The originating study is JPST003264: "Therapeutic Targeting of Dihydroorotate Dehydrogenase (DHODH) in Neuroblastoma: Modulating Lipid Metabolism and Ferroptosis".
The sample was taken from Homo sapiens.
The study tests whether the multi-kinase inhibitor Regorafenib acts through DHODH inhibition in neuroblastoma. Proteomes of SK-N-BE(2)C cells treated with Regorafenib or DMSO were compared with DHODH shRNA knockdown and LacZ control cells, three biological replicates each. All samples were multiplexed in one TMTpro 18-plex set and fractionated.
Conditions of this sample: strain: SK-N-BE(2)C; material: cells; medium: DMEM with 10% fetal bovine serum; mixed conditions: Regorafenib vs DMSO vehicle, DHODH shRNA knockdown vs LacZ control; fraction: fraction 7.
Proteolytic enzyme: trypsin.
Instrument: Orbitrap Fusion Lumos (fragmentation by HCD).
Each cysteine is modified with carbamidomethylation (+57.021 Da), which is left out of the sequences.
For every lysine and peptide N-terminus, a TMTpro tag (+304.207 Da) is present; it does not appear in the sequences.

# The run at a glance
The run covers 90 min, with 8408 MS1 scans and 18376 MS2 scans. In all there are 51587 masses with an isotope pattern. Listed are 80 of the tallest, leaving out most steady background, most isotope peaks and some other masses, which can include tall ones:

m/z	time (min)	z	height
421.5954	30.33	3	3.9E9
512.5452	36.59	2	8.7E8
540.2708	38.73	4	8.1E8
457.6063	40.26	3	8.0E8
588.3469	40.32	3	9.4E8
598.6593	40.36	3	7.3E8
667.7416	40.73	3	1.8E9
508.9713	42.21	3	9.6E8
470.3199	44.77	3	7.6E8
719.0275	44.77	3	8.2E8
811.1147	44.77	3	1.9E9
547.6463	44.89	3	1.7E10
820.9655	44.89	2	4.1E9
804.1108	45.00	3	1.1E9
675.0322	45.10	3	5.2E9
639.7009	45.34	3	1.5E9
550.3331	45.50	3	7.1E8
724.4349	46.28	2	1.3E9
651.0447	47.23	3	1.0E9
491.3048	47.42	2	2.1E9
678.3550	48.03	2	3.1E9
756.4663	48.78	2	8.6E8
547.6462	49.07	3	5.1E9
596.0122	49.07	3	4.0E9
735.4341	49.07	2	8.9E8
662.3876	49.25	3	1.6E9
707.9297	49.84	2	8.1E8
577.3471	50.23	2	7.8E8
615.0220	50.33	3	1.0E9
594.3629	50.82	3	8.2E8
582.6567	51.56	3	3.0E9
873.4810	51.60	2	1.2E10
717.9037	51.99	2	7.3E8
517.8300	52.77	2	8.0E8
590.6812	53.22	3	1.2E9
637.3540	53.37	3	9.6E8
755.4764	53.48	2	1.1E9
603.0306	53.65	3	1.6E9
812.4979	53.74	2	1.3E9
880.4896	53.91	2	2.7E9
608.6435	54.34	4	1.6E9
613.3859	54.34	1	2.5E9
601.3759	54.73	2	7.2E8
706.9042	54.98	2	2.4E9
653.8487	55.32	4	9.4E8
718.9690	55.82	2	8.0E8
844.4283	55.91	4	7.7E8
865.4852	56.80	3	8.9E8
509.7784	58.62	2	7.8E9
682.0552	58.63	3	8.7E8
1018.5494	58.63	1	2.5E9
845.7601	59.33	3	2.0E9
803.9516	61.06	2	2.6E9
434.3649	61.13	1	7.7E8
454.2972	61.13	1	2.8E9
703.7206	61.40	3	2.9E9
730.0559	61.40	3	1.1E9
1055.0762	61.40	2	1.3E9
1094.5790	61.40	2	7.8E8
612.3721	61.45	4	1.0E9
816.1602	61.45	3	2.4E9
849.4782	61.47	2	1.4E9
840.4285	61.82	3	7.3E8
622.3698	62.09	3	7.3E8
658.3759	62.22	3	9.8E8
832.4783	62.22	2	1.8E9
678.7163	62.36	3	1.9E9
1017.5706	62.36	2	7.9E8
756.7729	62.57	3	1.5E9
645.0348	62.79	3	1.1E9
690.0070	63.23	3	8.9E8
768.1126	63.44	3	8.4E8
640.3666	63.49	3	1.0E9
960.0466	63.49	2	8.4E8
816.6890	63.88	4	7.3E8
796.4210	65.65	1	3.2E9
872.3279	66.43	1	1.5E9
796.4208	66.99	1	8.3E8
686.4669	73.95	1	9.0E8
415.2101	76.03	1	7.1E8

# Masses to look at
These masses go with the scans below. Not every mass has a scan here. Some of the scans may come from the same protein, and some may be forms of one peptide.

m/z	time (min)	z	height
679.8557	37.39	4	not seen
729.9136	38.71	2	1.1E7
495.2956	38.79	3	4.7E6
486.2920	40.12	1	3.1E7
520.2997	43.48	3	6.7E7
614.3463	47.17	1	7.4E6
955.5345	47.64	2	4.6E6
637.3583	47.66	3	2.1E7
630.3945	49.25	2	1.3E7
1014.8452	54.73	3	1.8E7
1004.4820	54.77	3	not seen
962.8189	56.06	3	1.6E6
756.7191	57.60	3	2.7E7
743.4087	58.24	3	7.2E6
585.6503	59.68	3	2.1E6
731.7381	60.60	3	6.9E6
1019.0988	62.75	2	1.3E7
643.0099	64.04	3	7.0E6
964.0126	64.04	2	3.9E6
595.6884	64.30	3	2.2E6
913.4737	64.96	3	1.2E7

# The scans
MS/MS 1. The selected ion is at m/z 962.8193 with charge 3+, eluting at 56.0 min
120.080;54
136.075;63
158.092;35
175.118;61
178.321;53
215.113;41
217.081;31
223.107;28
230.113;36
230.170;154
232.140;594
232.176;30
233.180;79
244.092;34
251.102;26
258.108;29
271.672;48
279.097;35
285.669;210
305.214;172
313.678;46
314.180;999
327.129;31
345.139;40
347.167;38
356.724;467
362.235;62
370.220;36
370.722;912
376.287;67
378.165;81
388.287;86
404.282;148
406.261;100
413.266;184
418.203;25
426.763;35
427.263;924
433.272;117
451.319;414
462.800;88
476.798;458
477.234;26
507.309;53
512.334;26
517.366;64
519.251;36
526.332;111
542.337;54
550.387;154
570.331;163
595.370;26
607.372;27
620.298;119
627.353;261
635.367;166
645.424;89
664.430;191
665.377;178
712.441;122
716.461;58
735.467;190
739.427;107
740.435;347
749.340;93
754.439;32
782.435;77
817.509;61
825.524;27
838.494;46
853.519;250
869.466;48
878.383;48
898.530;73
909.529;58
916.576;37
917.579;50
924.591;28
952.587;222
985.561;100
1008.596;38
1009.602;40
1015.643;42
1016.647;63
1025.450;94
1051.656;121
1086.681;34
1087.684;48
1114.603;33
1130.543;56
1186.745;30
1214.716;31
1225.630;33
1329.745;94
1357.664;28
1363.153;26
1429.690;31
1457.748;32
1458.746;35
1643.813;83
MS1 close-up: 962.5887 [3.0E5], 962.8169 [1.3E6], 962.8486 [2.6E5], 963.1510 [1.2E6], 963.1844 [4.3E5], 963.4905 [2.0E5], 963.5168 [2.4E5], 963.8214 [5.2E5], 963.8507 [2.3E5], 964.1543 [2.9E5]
Possible identities:
* TTQFSCTLGEKFEETTADGR (near certain, 99%)
Source protein: Fatty acid-binding protein 5 (FABP5, Q01469)
Identified fragments:
175.118,y1
232.140,y2
347.167,y3
418.203,y4
519.251,y5
620.298,y6
749.340,y7
878.383,y8
1025.450,y9
1457.748,y10
1643.813,y12
406.261,b1
507.309,b2
635.367,b3
782.435,b4
869.466,b5
1130.543,b7
1429.690,b10
158.092,y1-NH3
215.113,y2-NH3
607.372,a3
754.439,a4
120.080,immonium F
305.214,cleaved tag
1458.746,y10+i

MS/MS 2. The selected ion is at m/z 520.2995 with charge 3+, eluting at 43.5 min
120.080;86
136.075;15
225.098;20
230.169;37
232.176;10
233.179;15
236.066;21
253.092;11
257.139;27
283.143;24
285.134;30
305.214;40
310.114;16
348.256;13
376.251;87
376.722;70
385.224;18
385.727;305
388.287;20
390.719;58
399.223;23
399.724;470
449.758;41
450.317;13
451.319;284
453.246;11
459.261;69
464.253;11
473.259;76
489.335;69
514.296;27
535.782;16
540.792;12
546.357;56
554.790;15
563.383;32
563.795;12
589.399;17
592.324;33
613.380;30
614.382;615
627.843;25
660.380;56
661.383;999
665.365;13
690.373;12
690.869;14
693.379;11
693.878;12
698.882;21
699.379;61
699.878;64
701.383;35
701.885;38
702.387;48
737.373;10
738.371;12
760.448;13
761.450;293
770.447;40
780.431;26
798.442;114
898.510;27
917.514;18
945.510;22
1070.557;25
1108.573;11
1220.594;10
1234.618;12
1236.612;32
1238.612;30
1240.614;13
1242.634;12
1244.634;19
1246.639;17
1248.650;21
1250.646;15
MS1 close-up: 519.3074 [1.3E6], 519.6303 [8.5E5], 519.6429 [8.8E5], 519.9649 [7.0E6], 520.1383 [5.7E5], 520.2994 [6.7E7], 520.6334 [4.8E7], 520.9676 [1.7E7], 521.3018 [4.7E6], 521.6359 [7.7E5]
Possible identities:
* AIGDHFYK (near certain, 99%)
Source protein: Protein phosphatase 1G (PPM1G, O15355)
Identified fragments:
451.319,y1
614.382,y2
761.450,y3
898.510,y4
449.758,y4²⁺
1070.557,y6
535.782,y6²⁺
592.324,y7²⁺
376.251,b1
489.335,b2
546.357,b3
661.383,b4
798.442,b5
399.724,b5²⁺
945.510,b6
473.259,b6²⁺
1108.573,b7
554.790,b7²⁺
780.431,b5-H2O
390.719,b5-H2O²⁺
464.253,b6-H2O²⁺
348.256,a1
770.447,a5
917.514,a6
514.296,prec-H2O³⁺
225.098,internal DH-CO
253.092,internal DH
257.139,internal HF-CO
285.134,internal HF
310.114,internal GDH
120.080,immonium F
136.075,immonium Y
305.214,cleaved tag

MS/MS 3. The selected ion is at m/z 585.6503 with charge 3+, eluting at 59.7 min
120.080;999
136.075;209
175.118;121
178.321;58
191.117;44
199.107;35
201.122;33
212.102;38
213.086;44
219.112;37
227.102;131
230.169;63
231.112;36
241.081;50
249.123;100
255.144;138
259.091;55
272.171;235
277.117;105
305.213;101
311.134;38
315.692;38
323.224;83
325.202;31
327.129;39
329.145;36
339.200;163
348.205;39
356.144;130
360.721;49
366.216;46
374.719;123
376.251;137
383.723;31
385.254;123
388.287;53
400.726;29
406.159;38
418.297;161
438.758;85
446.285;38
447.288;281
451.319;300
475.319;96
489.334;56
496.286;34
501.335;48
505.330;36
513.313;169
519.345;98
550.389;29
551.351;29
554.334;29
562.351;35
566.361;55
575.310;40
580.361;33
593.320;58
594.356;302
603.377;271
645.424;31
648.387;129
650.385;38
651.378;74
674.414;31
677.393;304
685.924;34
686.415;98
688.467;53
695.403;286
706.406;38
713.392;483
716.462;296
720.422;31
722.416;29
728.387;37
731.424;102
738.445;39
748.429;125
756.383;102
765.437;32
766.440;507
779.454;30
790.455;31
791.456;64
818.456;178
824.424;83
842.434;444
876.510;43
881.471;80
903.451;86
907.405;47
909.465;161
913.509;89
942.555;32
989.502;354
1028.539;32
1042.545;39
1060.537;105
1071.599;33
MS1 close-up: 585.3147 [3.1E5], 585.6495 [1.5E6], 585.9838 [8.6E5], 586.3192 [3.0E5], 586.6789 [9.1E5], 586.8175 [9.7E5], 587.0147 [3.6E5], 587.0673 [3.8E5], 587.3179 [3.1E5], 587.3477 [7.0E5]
Possible identities:
* AAFTAFEEAQLPR (near certain, 99%)
Source protein: Coiled-coil domain-containing protein 124 (CCDC124, Q96CT7)
Identified fragments:
175.118,y1
272.171,y2
385.254,y3
513.313,y4
713.392,y6
842.434,y7
989.502,y8
1060.537,y9
376.251,b1
447.288,b2
594.356,b3
695.403,b4
766.440,b5
913.509,b6
1042.545,b7
255.144,y2-NH3
496.286,y4-NH3
824.424,y7-H2O
677.393,b4-H2O
748.429,b5-H2O
566.361,a3
738.445,a5
191.117,internal AF-CO
219.112,internal AF
231.112,internal FT-H2O
241.081,internal EE-H2O
249.123,internal FT
259.091,internal EE
277.117,internal FE
311.134,internal EAQ-H2O
329.145,internal EAQ
339.200,internal QLP
406.159,internal FEE
120.080,immonium F
305.213,cleaved tag

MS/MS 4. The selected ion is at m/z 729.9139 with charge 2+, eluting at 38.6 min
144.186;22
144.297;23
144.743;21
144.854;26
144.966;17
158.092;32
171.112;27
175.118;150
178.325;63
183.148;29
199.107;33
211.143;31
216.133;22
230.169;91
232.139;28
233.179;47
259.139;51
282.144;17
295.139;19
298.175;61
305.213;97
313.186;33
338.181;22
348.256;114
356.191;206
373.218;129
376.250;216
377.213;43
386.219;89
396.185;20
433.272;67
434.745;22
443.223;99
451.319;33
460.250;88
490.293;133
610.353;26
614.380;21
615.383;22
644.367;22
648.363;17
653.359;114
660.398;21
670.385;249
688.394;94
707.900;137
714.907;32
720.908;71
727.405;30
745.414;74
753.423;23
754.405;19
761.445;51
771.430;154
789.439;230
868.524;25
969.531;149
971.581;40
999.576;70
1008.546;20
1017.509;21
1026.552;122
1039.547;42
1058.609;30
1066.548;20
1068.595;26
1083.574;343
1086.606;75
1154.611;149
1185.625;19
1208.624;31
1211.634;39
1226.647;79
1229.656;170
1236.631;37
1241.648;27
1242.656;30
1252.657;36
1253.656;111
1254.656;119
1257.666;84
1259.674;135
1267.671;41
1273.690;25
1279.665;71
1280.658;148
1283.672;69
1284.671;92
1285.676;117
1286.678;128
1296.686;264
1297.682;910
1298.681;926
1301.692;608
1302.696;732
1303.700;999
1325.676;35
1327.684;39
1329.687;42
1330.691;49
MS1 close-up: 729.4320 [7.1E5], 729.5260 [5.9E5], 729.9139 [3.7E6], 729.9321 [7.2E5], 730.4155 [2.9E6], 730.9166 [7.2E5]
Possible identities:
* AGGPTTPLSPTR (near certain, 99%)
Source protein: Lamin-B1 (LMNB1, P20700)
Identified fragments:
175.118,y1
373.218,y3
460.250,y4
670.385,y6
771.430,y7
386.219,y7²⁺
969.531,y9
1026.552,y10
1083.574,y11
376.250,b1
433.272,b2
490.293,b3
688.394,b5
789.439,b6
999.576,b8
1086.606,b9
158.092,y1-NH3
259.139,y2-NH3
356.191,y3-NH3
443.223,y4-NH3
653.359,y6-NH3
753.423,y7-H2O
754.405,y7-NH3
377.213,y7-H2O²⁺
1008.546,y10-H2O
1066.548,y11-NH3
1068.595,b9-H2O
348.256,a1
660.398,a5
761.445,a6
971.581,a8
1058.609,a9
720.908,prec-H2O²⁺
298.175,internal PLS
305.213,cleaved tag

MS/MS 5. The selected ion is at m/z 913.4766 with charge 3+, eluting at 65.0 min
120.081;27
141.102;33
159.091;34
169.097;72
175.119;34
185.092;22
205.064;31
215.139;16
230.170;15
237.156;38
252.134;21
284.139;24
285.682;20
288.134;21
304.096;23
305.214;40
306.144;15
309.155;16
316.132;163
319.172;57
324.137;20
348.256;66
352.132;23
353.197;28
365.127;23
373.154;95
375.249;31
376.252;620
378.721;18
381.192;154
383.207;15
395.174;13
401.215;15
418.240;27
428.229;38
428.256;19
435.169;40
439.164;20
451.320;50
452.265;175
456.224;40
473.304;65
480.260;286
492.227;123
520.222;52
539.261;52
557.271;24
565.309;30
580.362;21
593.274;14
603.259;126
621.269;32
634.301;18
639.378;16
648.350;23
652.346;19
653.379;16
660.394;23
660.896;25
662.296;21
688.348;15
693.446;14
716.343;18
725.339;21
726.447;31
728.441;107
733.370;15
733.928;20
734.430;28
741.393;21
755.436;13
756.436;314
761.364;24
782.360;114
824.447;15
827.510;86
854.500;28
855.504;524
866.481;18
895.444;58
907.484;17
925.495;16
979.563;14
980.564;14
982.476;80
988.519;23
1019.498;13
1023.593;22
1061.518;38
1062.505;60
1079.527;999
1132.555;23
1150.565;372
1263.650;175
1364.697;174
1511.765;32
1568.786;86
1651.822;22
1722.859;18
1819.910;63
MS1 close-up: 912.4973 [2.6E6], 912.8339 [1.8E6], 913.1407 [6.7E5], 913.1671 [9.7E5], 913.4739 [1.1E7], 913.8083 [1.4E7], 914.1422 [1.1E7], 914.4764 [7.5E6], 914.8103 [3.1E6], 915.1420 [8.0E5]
Possible identities:
* APPWVPAM(+15.99)GFTLAPSLGCFVGSR (near certain, 99%)
Source protein: Translocator protein (TSPO, P30536)
Identified fragments:
175.119,y1
319.172,y3
418.240,y4
565.309,y5
725.339,y6
782.360,y7
895.444,y8
982.476,y9
1079.527,y10
1150.565,y11
1263.650,y12
1364.697,y13
1511.765,y14
1568.786,y15
376.252,b1
473.304,b2
756.436,b4
855.504,b5
1023.593,b7
401.215,y4-NH3
1061.518,y10-H2O
1062.505,y10-NH3
1132.555,y11-H2O
1651.822,y16-CH4SO
1722.859,y17-CH4SO
1819.910,y18-CH4SO
348.256,a1
728.441,a4
827.510,a5
141.102,internal PA-CO
169.097,internal PA
185.092,internal PS
205.064,internal M(+15.99)G
215.139,internal TL
284.139,internal PW
288.134,internal GFT-H2O
306.144,internal GFT
316.132,internal PAM(+15.99)
352.132,internal M(+15.99)GF
365.127,internal GCF
373.154,internal PAM(+15.99)G
381.192,internal PPW
383.207,internal PWV
480.260,internal PPWV
520.222,internal PAM(+15.99)GF
621.269,internal PAM(+15.99)GFT
648.350,internal PPWVPA
662.296,internal PSLGCF
120.081,immonium F
159.091,immonium W
305.214,cleaved tag

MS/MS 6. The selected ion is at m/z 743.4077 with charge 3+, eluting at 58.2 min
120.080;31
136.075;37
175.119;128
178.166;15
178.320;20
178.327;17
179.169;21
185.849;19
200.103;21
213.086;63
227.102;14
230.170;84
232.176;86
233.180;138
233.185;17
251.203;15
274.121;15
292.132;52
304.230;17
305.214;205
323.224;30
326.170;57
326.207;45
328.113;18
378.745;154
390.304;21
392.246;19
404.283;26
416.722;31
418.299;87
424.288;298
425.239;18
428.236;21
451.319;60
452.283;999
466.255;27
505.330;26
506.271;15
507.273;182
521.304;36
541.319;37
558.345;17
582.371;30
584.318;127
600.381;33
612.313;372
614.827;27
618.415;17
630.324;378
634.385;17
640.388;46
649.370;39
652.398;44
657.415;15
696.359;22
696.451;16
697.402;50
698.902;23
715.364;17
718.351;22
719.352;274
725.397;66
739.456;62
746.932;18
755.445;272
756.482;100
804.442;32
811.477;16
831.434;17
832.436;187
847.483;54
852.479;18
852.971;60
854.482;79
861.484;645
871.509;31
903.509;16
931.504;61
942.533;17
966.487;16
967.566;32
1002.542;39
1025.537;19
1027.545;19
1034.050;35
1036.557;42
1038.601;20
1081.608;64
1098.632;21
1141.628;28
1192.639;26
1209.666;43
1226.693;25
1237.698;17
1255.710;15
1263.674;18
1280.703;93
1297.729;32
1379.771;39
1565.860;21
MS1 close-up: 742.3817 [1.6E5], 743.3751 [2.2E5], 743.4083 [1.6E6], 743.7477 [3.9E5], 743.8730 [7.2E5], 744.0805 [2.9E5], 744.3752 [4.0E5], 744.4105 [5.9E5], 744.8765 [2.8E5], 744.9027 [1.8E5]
Possible identities:
* SDPDLVAQNIDVVLNRR (very likely, 90%)
Source protein: Nuclear RNA export factor 1 (NXF1, Q9UBU9)
Identified fragments:
175.119,y1
558.345,y4
657.415,y5
756.482,y6
378.745,y6²⁺
871.509,y7
1098.632,y9
1226.693,y10
1297.729,y11
649.370,y11²⁺
698.902,y12²⁺
755.445,y13²⁺
861.484,y15²⁺
392.246,b1
507.273,b2
719.352,b4
832.436,b5
931.504,b6
1002.542,b7
428.236,y3-NH3
541.319,y4-NH3
640.388,y5-NH3
739.456,y6-NH3
854.482,y7-NH3
967.566,y8-NH3
1081.608,y9-NH3
1209.666,y10-NH3
1280.703,y11-NH3
1379.771,y12-NH3
746.932,y13-NH3²⁺
804.442,y14-NH3²⁺
852.479,y15-H2O²⁺
852.971,y15-NH3²⁺
903.509,a6
200.103,internal AQ
213.086,internal DP
326.170,internal PDL
328.113,internal DPD
425.239,internal PDLV
305.214,cleaved tag

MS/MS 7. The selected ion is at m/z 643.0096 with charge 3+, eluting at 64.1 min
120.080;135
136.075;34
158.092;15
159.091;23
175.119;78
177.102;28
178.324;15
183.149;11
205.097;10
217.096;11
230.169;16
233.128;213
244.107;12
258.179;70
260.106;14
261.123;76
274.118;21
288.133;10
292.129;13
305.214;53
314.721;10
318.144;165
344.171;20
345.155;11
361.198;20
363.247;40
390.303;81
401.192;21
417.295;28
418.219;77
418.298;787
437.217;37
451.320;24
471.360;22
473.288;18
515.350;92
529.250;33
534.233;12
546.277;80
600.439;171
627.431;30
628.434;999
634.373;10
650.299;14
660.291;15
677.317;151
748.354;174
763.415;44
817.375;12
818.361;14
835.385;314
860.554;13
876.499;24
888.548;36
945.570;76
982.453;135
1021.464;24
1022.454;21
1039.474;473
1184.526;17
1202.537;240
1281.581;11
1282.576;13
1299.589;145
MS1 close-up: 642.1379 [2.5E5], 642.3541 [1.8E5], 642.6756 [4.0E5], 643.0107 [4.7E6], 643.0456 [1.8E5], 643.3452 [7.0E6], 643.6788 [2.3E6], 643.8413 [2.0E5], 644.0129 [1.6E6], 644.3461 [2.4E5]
Possible identities:
* LPLPYGFSAMQGWR (near certain, 99%)
Source protein: Protein phosphatase 1G (PPM1G, O15355)
Identified fragments:
175.119,y1
361.198,y2
418.219,y3
546.277,y4
677.317,y5
748.354,y6
835.385,y7
982.453,y8
1039.474,y9
1202.537,y10
1299.589,y11
650.299,y11²⁺
418.298,b1
515.350,b2
628.434,b3
888.548,b5
945.570,b6
158.092,y1-NH3
344.171,y2-NH3
401.192,y3-NH3
529.250,y4-NH3
660.291,y5-NH3
817.375,y7-H2O
818.361,y7-NH3
1021.464,y9-H2O
1022.454,y9-NH3
1184.526,y10-H2O
1281.581,y11-H2O
390.303,a1
600.439,a3
860.554,a5
177.102,internal GF-CO
205.097,internal GF
233.128,internal PY-CO
244.107,internal GW
260.106,internal MQ
261.123,internal PY
274.118,internal GFS-H2O
292.129,internal GFS
318.144,internal PYG
120.080,immonium F
136.075,immonium Y
159.091,immonium W
305.214,cleaved tag
1282.576,y11-H2O+i

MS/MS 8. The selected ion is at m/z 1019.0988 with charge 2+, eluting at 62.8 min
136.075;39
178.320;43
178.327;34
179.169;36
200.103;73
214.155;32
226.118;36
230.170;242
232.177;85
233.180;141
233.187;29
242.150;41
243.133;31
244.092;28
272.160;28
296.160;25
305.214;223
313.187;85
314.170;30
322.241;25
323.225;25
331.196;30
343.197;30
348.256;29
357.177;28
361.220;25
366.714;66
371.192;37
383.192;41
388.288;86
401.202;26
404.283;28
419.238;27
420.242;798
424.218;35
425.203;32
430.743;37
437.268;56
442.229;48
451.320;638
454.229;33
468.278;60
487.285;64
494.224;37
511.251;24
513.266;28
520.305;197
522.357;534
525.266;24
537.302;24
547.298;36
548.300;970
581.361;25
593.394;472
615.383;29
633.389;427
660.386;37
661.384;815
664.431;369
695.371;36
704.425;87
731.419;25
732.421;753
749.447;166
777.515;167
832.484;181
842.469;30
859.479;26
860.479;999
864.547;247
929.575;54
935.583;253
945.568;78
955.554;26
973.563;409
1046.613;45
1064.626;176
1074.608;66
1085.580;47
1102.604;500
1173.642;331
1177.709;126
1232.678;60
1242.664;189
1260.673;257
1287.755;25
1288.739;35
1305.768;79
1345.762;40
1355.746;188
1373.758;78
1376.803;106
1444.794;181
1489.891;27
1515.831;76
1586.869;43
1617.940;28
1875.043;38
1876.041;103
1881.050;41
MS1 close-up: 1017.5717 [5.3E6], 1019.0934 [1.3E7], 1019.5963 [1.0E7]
Possible identities:
* DQIAQLEASLAAAK (very likely, 90%)
Source protein: Lamin-B1 (LMNB1, P20700)
Identified fragments:
451.320,y1
522.357,y2
593.394,y3
664.431,y4
777.515,y5
864.547,y6
935.583,y7
1064.626,y8
1177.709,y9
1305.768,y10
1376.803,y11
1489.891,y12
1617.940,y13
420.242,b1
548.300,b2
661.384,b3
732.421,b4
860.479,b5
973.563,b6
1102.604,b7
1173.642,b8
1260.673,b9
1373.758,b10
1444.794,b11
1515.831,b12
1586.869,b13
1046.613,y8-H2O
1287.755,y10-H2O
1288.739,y10-NH3
842.469,b5-H2O
955.554,b6-H2O
1085.580,b7-NH3
1242.664,b9-H2O
1355.746,b10-H2O
520.305,a2
633.389,a3
704.425,a4
832.484,a5
945.568,a6
1074.608,a7
1232.678,a9
1345.762,a10
200.103,internal AQ
214.155,internal QI-CO
242.150,internal QI
243.133,internal LE
272.160,internal ASL
296.160,internal LEA-H2O
313.187,internal QIA
314.170,internal LEA
343.197,internal ASLA
371.192,internal QLE
401.202,internal LEAS
442.229,internal AQLE
305.214,cleaved tag

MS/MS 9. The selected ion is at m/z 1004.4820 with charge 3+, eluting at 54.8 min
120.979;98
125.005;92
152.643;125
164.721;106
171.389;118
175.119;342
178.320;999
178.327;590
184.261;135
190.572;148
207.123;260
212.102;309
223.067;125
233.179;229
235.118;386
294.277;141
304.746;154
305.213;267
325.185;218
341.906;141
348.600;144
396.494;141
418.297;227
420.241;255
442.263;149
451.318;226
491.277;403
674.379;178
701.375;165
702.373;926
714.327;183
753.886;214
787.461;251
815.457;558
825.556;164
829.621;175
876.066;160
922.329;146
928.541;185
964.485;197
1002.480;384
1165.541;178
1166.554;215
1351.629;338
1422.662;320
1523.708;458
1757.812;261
Possible identities:
* DAPNLICTPHTAWYSEQASLEM(+15.99)R selected as M+1 (very likely, 85%)
Source protein: C-terminal-binding protein 2 (CTBP2, P56545)
Identified fragments:
175.119,y1
420.241,b1
491.277,b2
702.373,b4
815.457,b5
928.541,b6
1002.480,y9-CH4SO
1165.541,y10-CH4SO
1351.629,y11-CH4SO
1422.662,y12-CH4SO
1523.708,y13-CH4SO
1757.812,y15-CH4SO
753.886,b11-H2O²⁺
674.379,a4
787.461,a5
325.185,internal PNL
305.213,cleaved tag
1166.554,y10-CH4SO+i

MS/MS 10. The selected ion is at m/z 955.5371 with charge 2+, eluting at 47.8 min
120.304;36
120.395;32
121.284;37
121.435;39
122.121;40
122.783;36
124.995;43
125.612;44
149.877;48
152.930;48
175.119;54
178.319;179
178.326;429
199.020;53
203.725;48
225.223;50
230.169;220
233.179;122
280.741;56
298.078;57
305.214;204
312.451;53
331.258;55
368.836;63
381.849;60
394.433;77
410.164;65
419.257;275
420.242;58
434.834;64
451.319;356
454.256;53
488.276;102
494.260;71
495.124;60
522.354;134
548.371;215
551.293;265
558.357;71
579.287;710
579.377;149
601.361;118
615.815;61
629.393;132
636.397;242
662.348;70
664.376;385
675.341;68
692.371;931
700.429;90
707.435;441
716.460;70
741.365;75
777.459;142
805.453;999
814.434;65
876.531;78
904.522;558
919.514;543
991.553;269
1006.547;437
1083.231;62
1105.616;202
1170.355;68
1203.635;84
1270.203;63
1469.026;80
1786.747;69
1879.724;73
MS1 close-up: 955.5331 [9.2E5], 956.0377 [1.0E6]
Possible identities:
* NCIIVSPDAGGAK (near certain, 99%)
Source protein: Ribose-phosphate pyrophosphokinase 2 (PRPS2, P11908) (or a close relative)
Identified fragments:
451.319,y1
522.354,y2
579.377,y3
636.397,y4
707.435,y5
919.514,y7
1006.547,y8
1105.616,y9
419.257,b1
579.287,b2
692.371,b3
805.453,b4
904.522,b5
991.553,b6
1203.635,b8
675.341,b3-NH3
551.293,a2
664.376,a3
777.459,a4
876.531,a5
305.214,cleaved tag

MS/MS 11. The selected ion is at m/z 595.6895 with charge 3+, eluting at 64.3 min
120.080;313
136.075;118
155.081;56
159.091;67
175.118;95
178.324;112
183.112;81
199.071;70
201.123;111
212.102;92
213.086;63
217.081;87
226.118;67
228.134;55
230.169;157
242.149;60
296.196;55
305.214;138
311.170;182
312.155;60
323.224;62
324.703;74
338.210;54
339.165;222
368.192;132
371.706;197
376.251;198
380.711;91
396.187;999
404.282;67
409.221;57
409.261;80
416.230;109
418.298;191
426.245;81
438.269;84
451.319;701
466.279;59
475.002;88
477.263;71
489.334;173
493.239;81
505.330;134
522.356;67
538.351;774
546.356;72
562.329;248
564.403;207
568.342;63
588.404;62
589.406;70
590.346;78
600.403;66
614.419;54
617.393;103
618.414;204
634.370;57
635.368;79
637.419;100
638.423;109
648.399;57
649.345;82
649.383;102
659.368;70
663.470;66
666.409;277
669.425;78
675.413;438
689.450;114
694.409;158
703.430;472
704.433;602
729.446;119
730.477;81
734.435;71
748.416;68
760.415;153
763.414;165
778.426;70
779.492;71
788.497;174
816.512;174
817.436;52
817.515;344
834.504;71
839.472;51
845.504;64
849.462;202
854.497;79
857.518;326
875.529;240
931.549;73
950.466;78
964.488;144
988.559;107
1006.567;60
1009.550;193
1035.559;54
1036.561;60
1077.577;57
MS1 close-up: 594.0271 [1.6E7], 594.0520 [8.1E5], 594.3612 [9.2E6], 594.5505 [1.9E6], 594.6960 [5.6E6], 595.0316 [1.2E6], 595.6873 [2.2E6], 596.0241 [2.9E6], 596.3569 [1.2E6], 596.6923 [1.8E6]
Possible identities:
* AWLLSMIQSK (near certain, 99%)
Source protein: Nuclear RNA export factor 1 (NXF1, Q9UBU9)
Identified fragments:
451.319,y1
538.351,y2
666.409,y3
779.492,y4
376.251,b1
562.329,b2
675.413,b3
788.497,b4
875.529,b5
1006.567,b6
648.399,y3-H2O
649.383,y3-NH3
324.703,y3-H2O²⁺
857.518,b5-H2O
988.559,b6-H2O
159.091,immonium W
305.214,cleaved tag

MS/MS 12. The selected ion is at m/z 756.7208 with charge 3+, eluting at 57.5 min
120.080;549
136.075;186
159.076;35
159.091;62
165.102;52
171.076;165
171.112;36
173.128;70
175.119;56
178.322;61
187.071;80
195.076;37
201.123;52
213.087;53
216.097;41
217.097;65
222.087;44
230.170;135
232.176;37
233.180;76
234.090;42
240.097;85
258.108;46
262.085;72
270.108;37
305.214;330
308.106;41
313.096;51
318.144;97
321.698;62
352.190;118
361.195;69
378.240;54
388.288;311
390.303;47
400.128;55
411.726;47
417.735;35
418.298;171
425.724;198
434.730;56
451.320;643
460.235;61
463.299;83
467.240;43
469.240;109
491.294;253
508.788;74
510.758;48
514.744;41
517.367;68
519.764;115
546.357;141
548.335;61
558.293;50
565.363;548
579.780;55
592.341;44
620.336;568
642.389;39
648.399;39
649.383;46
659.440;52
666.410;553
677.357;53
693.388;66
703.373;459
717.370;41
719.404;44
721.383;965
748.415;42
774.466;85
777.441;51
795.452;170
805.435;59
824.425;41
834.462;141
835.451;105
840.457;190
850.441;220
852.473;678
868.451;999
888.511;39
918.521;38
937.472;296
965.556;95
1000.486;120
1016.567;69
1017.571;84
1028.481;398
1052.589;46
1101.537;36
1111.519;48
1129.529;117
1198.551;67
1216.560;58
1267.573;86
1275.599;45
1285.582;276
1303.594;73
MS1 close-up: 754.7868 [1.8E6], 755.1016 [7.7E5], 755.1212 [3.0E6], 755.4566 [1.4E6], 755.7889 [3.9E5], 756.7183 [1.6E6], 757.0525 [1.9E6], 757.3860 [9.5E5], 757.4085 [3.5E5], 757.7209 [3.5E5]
Possible identities:
* WETFCTSSLGETNK (near certain, 99%)
Source protein: Serine/threonine-protein phosphatase 6 regulatory subunit 3 (PPP6R3, Q5H9R7)
Identified fragments:
451.320,y1
565.363,y2
666.410,y3
795.452,y4
852.473,y5
965.556,y6
1052.589,y7
491.294,b1
620.336,b2
721.383,b3
868.451,b4
1028.481,b5
1129.529,b6
1216.560,b7
1303.594,b8
548.335,y2-NH3
648.399,y3-H2O
649.383,y3-NH3
777.441,y4-H2O
834.462,y5-H2O
835.451,y5-NH3
417.735,y5-H2O²⁺
703.373,b3-H2O
850.441,b4-H2O
1111.519,b6-H2O
1198.551,b7-H2O
1285.582,b8-H2O
463.299,a1
592.341,a2
693.388,a3
840.457,a4
1000.486,a5
1101.537,a6
1275.599,a8
159.076,internal GE-CO
171.112,internal LG
173.128,internal SL-CO
187.071,internal GE
201.123,internal SL
216.097,internal TN
234.090,internal CT-CO
262.085,internal CT
308.106,internal FC
120.080,immonium F
159.091,immonium W
305.214,cleaved tag

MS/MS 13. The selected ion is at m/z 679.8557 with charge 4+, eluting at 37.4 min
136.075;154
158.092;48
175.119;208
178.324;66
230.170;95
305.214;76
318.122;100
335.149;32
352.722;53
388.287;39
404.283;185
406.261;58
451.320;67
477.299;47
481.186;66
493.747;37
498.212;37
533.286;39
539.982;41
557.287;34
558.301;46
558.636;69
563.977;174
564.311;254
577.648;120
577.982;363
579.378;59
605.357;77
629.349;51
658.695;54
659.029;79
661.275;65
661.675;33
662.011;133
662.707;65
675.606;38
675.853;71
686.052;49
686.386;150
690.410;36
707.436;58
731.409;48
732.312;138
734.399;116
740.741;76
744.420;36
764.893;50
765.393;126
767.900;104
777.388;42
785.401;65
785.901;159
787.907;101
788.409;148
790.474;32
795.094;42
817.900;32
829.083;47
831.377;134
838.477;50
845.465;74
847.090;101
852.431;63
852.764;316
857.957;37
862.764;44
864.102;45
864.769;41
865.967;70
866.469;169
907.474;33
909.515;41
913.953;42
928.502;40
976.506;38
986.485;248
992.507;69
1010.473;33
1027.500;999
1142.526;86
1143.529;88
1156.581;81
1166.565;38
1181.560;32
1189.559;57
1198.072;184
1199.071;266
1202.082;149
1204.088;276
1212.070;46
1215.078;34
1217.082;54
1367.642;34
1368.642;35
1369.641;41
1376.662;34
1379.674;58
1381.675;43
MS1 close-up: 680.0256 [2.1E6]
Possible identities:
* TAQEHDKRDPVVAYYCR (near certain, 99%)
Source protein: Vacuolar protein sorting-associated protein VTA1 homolog (VTA1, Q9NP79)
Identified fragments:
175.119,y1
335.149,y2
498.212,y3
661.275,y4
732.312,y5
831.377,y6
1027.500,y8
1142.526,y9
865.967,y11²⁺
577.648,y11³⁺
661.675,y13³⁺
406.261,b1
477.299,b2
605.357,b3
734.399,b4
986.485,b6
493.747,b6²⁺
845.465,b9²⁺
563.977,b9³⁺
629.349,b11³⁺
686.052,b13³⁺
158.092,y1-NH3
318.122,y2-NH3
481.186,y3-NH3
1010.473,y8-NH3
675.606,prec-NH3⁴⁺
136.075,immonium Y
305.214,cleaved tag
564.311,b9³⁺+i
675.853,prec-NH3⁴⁺+i
1143.529,y9+i
Likely also present: VPENTM(+15.99)HAMQQK (3+), giving y1 451.320, y2 579.378, y3 707.436, b4 744.420, y4 838.477, y5 909.515, b6 992.507

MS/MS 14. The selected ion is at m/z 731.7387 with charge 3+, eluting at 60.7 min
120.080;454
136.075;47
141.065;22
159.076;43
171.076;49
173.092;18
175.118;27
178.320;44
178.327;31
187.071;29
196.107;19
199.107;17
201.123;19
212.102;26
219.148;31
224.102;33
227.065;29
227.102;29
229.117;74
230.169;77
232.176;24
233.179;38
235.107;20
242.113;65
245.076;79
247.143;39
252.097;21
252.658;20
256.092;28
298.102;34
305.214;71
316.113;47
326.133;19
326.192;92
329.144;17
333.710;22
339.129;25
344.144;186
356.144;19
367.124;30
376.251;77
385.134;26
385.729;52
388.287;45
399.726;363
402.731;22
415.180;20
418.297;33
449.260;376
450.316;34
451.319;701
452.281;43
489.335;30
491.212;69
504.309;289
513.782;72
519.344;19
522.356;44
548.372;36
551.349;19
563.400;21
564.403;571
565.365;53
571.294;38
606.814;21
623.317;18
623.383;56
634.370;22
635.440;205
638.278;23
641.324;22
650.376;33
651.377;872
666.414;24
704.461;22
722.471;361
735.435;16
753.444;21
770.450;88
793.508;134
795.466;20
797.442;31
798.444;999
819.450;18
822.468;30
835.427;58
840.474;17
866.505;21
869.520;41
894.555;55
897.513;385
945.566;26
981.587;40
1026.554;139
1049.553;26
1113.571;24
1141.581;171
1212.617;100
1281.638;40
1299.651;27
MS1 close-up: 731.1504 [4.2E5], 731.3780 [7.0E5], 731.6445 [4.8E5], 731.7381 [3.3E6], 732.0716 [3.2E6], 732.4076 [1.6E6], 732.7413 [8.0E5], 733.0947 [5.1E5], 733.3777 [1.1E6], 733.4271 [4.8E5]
Possible identities:
* AQFFVEDASTASALK (near certain, 99%)
Source protein: Nuclear RNA export factor 1 (NXF1, Q9UBU9)
Identified fragments:
451.319,y1
564.403,y2
635.440,y3
722.471,y4
793.508,y5
894.555,y6
981.587,y7
376.251,b1
504.309,b2
651.377,b3
798.444,b4
897.513,b5
1026.554,b6
1141.581,b7
1212.617,b8
1299.651,b9
704.461,y4-H2O
1281.638,b9-H2O
623.383,a3
770.450,a4
869.520,a5
141.065,internal AS-H2O
159.076,internal AS
173.092,internal TA
187.071,internal DA
201.123,internal VE-CO
219.148,internal FV-CO
227.065,internal ED-H2O
229.117,internal VE
245.076,internal ED
247.143,internal FV
298.102,internal EDA-H2O
316.113,internal EDA
326.133,internal VED-H2O
344.144,internal VED
415.180,internal VEDA
491.212,internal FVED
120.080,immonium F
305.214,cleaved tag

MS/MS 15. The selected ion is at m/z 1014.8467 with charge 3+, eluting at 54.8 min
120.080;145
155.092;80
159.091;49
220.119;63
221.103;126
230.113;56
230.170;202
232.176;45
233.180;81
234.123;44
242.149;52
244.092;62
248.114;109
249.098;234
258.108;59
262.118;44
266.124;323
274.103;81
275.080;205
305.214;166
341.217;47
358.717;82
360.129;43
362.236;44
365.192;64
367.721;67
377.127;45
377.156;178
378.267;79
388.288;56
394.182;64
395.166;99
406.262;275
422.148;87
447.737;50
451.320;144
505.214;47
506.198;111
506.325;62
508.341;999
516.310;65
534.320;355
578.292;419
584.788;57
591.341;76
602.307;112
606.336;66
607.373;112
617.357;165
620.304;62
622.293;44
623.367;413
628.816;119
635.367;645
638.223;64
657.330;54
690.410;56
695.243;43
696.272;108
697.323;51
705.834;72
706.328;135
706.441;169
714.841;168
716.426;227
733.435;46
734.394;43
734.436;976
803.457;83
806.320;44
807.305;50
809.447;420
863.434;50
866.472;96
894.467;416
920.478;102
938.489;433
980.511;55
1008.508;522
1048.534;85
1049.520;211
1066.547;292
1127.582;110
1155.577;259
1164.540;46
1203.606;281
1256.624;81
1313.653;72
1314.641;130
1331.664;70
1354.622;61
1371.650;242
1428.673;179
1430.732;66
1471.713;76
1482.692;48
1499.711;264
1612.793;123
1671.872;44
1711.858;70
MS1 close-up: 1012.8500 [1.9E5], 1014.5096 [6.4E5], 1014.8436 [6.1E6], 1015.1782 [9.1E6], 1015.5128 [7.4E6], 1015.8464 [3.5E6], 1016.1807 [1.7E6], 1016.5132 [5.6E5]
Possible identities:
* TQTVCNFTDGALVQHQEWDGK (near certain, 99%)
Source protein: Fatty acid-binding protein 5 (FABP5, Q01469) (or a close relative)
Identified fragments:
451.320,y1
508.341,y2
623.367,y3
809.447,y4
938.489,y5
1066.547,y6
1203.606,y7
602.307,y7²⁺
1331.664,y8
1430.732,y9
1671.872,y12
406.262,b1
534.320,b2
635.367,b3
734.436,b4
894.467,b5
1008.508,b6
1155.577,b7
1256.624,b8
1371.650,b9
1428.673,b10
1499.711,b11
1612.793,b12
1711.858,b13
606.336,y3-NH3
920.478,y5-H2O
1048.534,y6-H2O
1049.520,y6-NH3
1313.653,y8-H2O
1314.641,y8-NH3
657.330,y8-H2O²⁺
516.310,b2-H2O
617.357,b3-H2O
716.426,b4-H2O
1354.622,b9-NH3
1482.692,b11-NH3
378.267,a1
506.325,a2
607.373,a3
706.441,a4
866.472,a5
980.511,a6
1127.582,a7
1471.713,a11
230.113,internal QT
234.123,internal NF-CO
242.149,internal GAL
244.092,internal DGA
258.108,internal QE
262.118,internal NF
266.124,internal QH
274.103,internal TDG
275.080,internal CN
341.217,internal LVQ
365.192,internal VQH
377.156,internal HQE-H2O
394.182,internal QHQ
395.166,internal HQE
422.148,internal CNF
120.080,immonium F
159.091,immonium W
305.214,cleaved tag

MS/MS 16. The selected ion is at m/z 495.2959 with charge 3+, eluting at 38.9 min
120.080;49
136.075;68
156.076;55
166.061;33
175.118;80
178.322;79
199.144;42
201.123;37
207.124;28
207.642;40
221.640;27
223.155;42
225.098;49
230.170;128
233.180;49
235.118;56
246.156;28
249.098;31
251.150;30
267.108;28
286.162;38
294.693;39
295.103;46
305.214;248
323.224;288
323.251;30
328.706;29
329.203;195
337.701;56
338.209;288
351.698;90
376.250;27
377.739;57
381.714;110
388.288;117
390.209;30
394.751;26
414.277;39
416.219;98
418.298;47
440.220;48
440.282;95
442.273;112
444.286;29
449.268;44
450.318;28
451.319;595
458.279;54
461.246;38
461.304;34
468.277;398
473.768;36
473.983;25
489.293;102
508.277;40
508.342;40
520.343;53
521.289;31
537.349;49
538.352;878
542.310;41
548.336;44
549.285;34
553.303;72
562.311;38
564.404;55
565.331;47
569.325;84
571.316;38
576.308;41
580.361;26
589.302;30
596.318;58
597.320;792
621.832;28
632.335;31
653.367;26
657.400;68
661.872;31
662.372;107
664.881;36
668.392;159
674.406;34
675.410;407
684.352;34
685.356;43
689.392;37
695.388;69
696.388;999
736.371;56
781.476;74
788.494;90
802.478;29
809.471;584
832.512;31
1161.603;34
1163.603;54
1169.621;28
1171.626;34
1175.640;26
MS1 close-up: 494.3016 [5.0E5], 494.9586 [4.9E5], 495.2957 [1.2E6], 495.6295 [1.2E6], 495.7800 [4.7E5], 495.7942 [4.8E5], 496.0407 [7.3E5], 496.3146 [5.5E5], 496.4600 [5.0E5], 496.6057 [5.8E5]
Possible identities:
* YEVIHSK (near certain, 99%)
Source protein: PHD finger protein 3 (PHF3, Q92576)
Identified fragments:
451.319,y1
538.352,y2
675.410,y3
338.209,y3²⁺
788.494,y4
394.751,y4²⁺
444.286,y5²⁺
468.277,b1
597.320,b2
696.388,b3
809.471,b4
473.768,b5²⁺
520.343,y2-H2O
657.400,y3-H2O
329.203,y3-H2O²⁺
508.277,b6-H2O²⁺
440.282,a1
569.325,a2
668.392,a3
781.476,a4
489.293,prec-H2O³⁺
223.155,internal IH-CO
225.098,internal HS
251.150,internal IH
136.075,immonium Y
305.214,cleaved tag

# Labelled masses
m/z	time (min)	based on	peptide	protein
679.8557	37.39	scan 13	TAQEHDKRDPVVAYYCR	VTA1
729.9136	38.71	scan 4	AGGPTTPLSPTR	LMNB1
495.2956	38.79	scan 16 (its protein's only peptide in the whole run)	YEVIHSK	PHF3 (rests on one peptide)
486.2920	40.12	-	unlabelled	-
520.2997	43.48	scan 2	AIGDHFYK	PPM1G
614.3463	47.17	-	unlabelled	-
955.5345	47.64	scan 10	NCIIVSPDAGGAK	PRPS2 (or a close relative)
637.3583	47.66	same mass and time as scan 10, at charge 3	NCIIVSPDAGGAK	PRPS2 (or a close relative)
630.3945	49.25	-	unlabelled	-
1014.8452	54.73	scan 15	TQTVCNFTDGALVQHQEWDGK	FABP5 (or a close relative)
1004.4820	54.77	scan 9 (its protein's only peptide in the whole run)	DAPNLICTPHTAWYSEQASLEM(+15.99)R selected as M+1	CTBP2 (rests on one peptide)
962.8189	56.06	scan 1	TTQFSCTLGEKFEETTADGR	FABP5
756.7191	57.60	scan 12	WETFCTSSLGETNK	PPP6R3
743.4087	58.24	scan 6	SDPDLVAQNIDVVLNRR	NXF1
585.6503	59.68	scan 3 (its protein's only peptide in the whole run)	AAFTAFEEAQLPR	CCDC124 (rests on one peptide)
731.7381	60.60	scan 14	AQFFVEDASTASALK	NXF1
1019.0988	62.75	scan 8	DQIAQLEASLAAAK	LMNB1
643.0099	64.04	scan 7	LPLPYGFSAMQGWR	PPM1G
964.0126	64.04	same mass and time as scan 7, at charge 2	LPLPYGFSAMQGWR	PPM1G
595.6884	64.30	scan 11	AWLLSMIQSK	NXF1
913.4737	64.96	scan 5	APPWVPAM(+15.99)GFTLAPSLGCFVGSR	TSPO

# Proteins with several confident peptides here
- Scans 1 and 15: 2 peptides of Fatty acid-binding protein 5 (FABP5, Q01469). These scans cover residues 62-81 and 83-103 of its 135 residues. 1 of the peptides could also come from a close relative.
- Scans 2 and 7: 2 peptides of Protein phosphatase 1G (PPM1G, O15355). These scans cover residues 23-36 and 399-406 of its 546 residues.
- Scans 4 and 8: 2 peptides of Lamin-B1 (LMNB1, P20700). These scans cover residues 15-26 and 168-181 of its 586 residues.
- Scans 6, 11 and 14: 3 peptides of Nuclear RNA export factor 1 (NXF1, Q9UBU9). These scans cover residues 133-142, 159-173 and 234-250 of its 619 residues.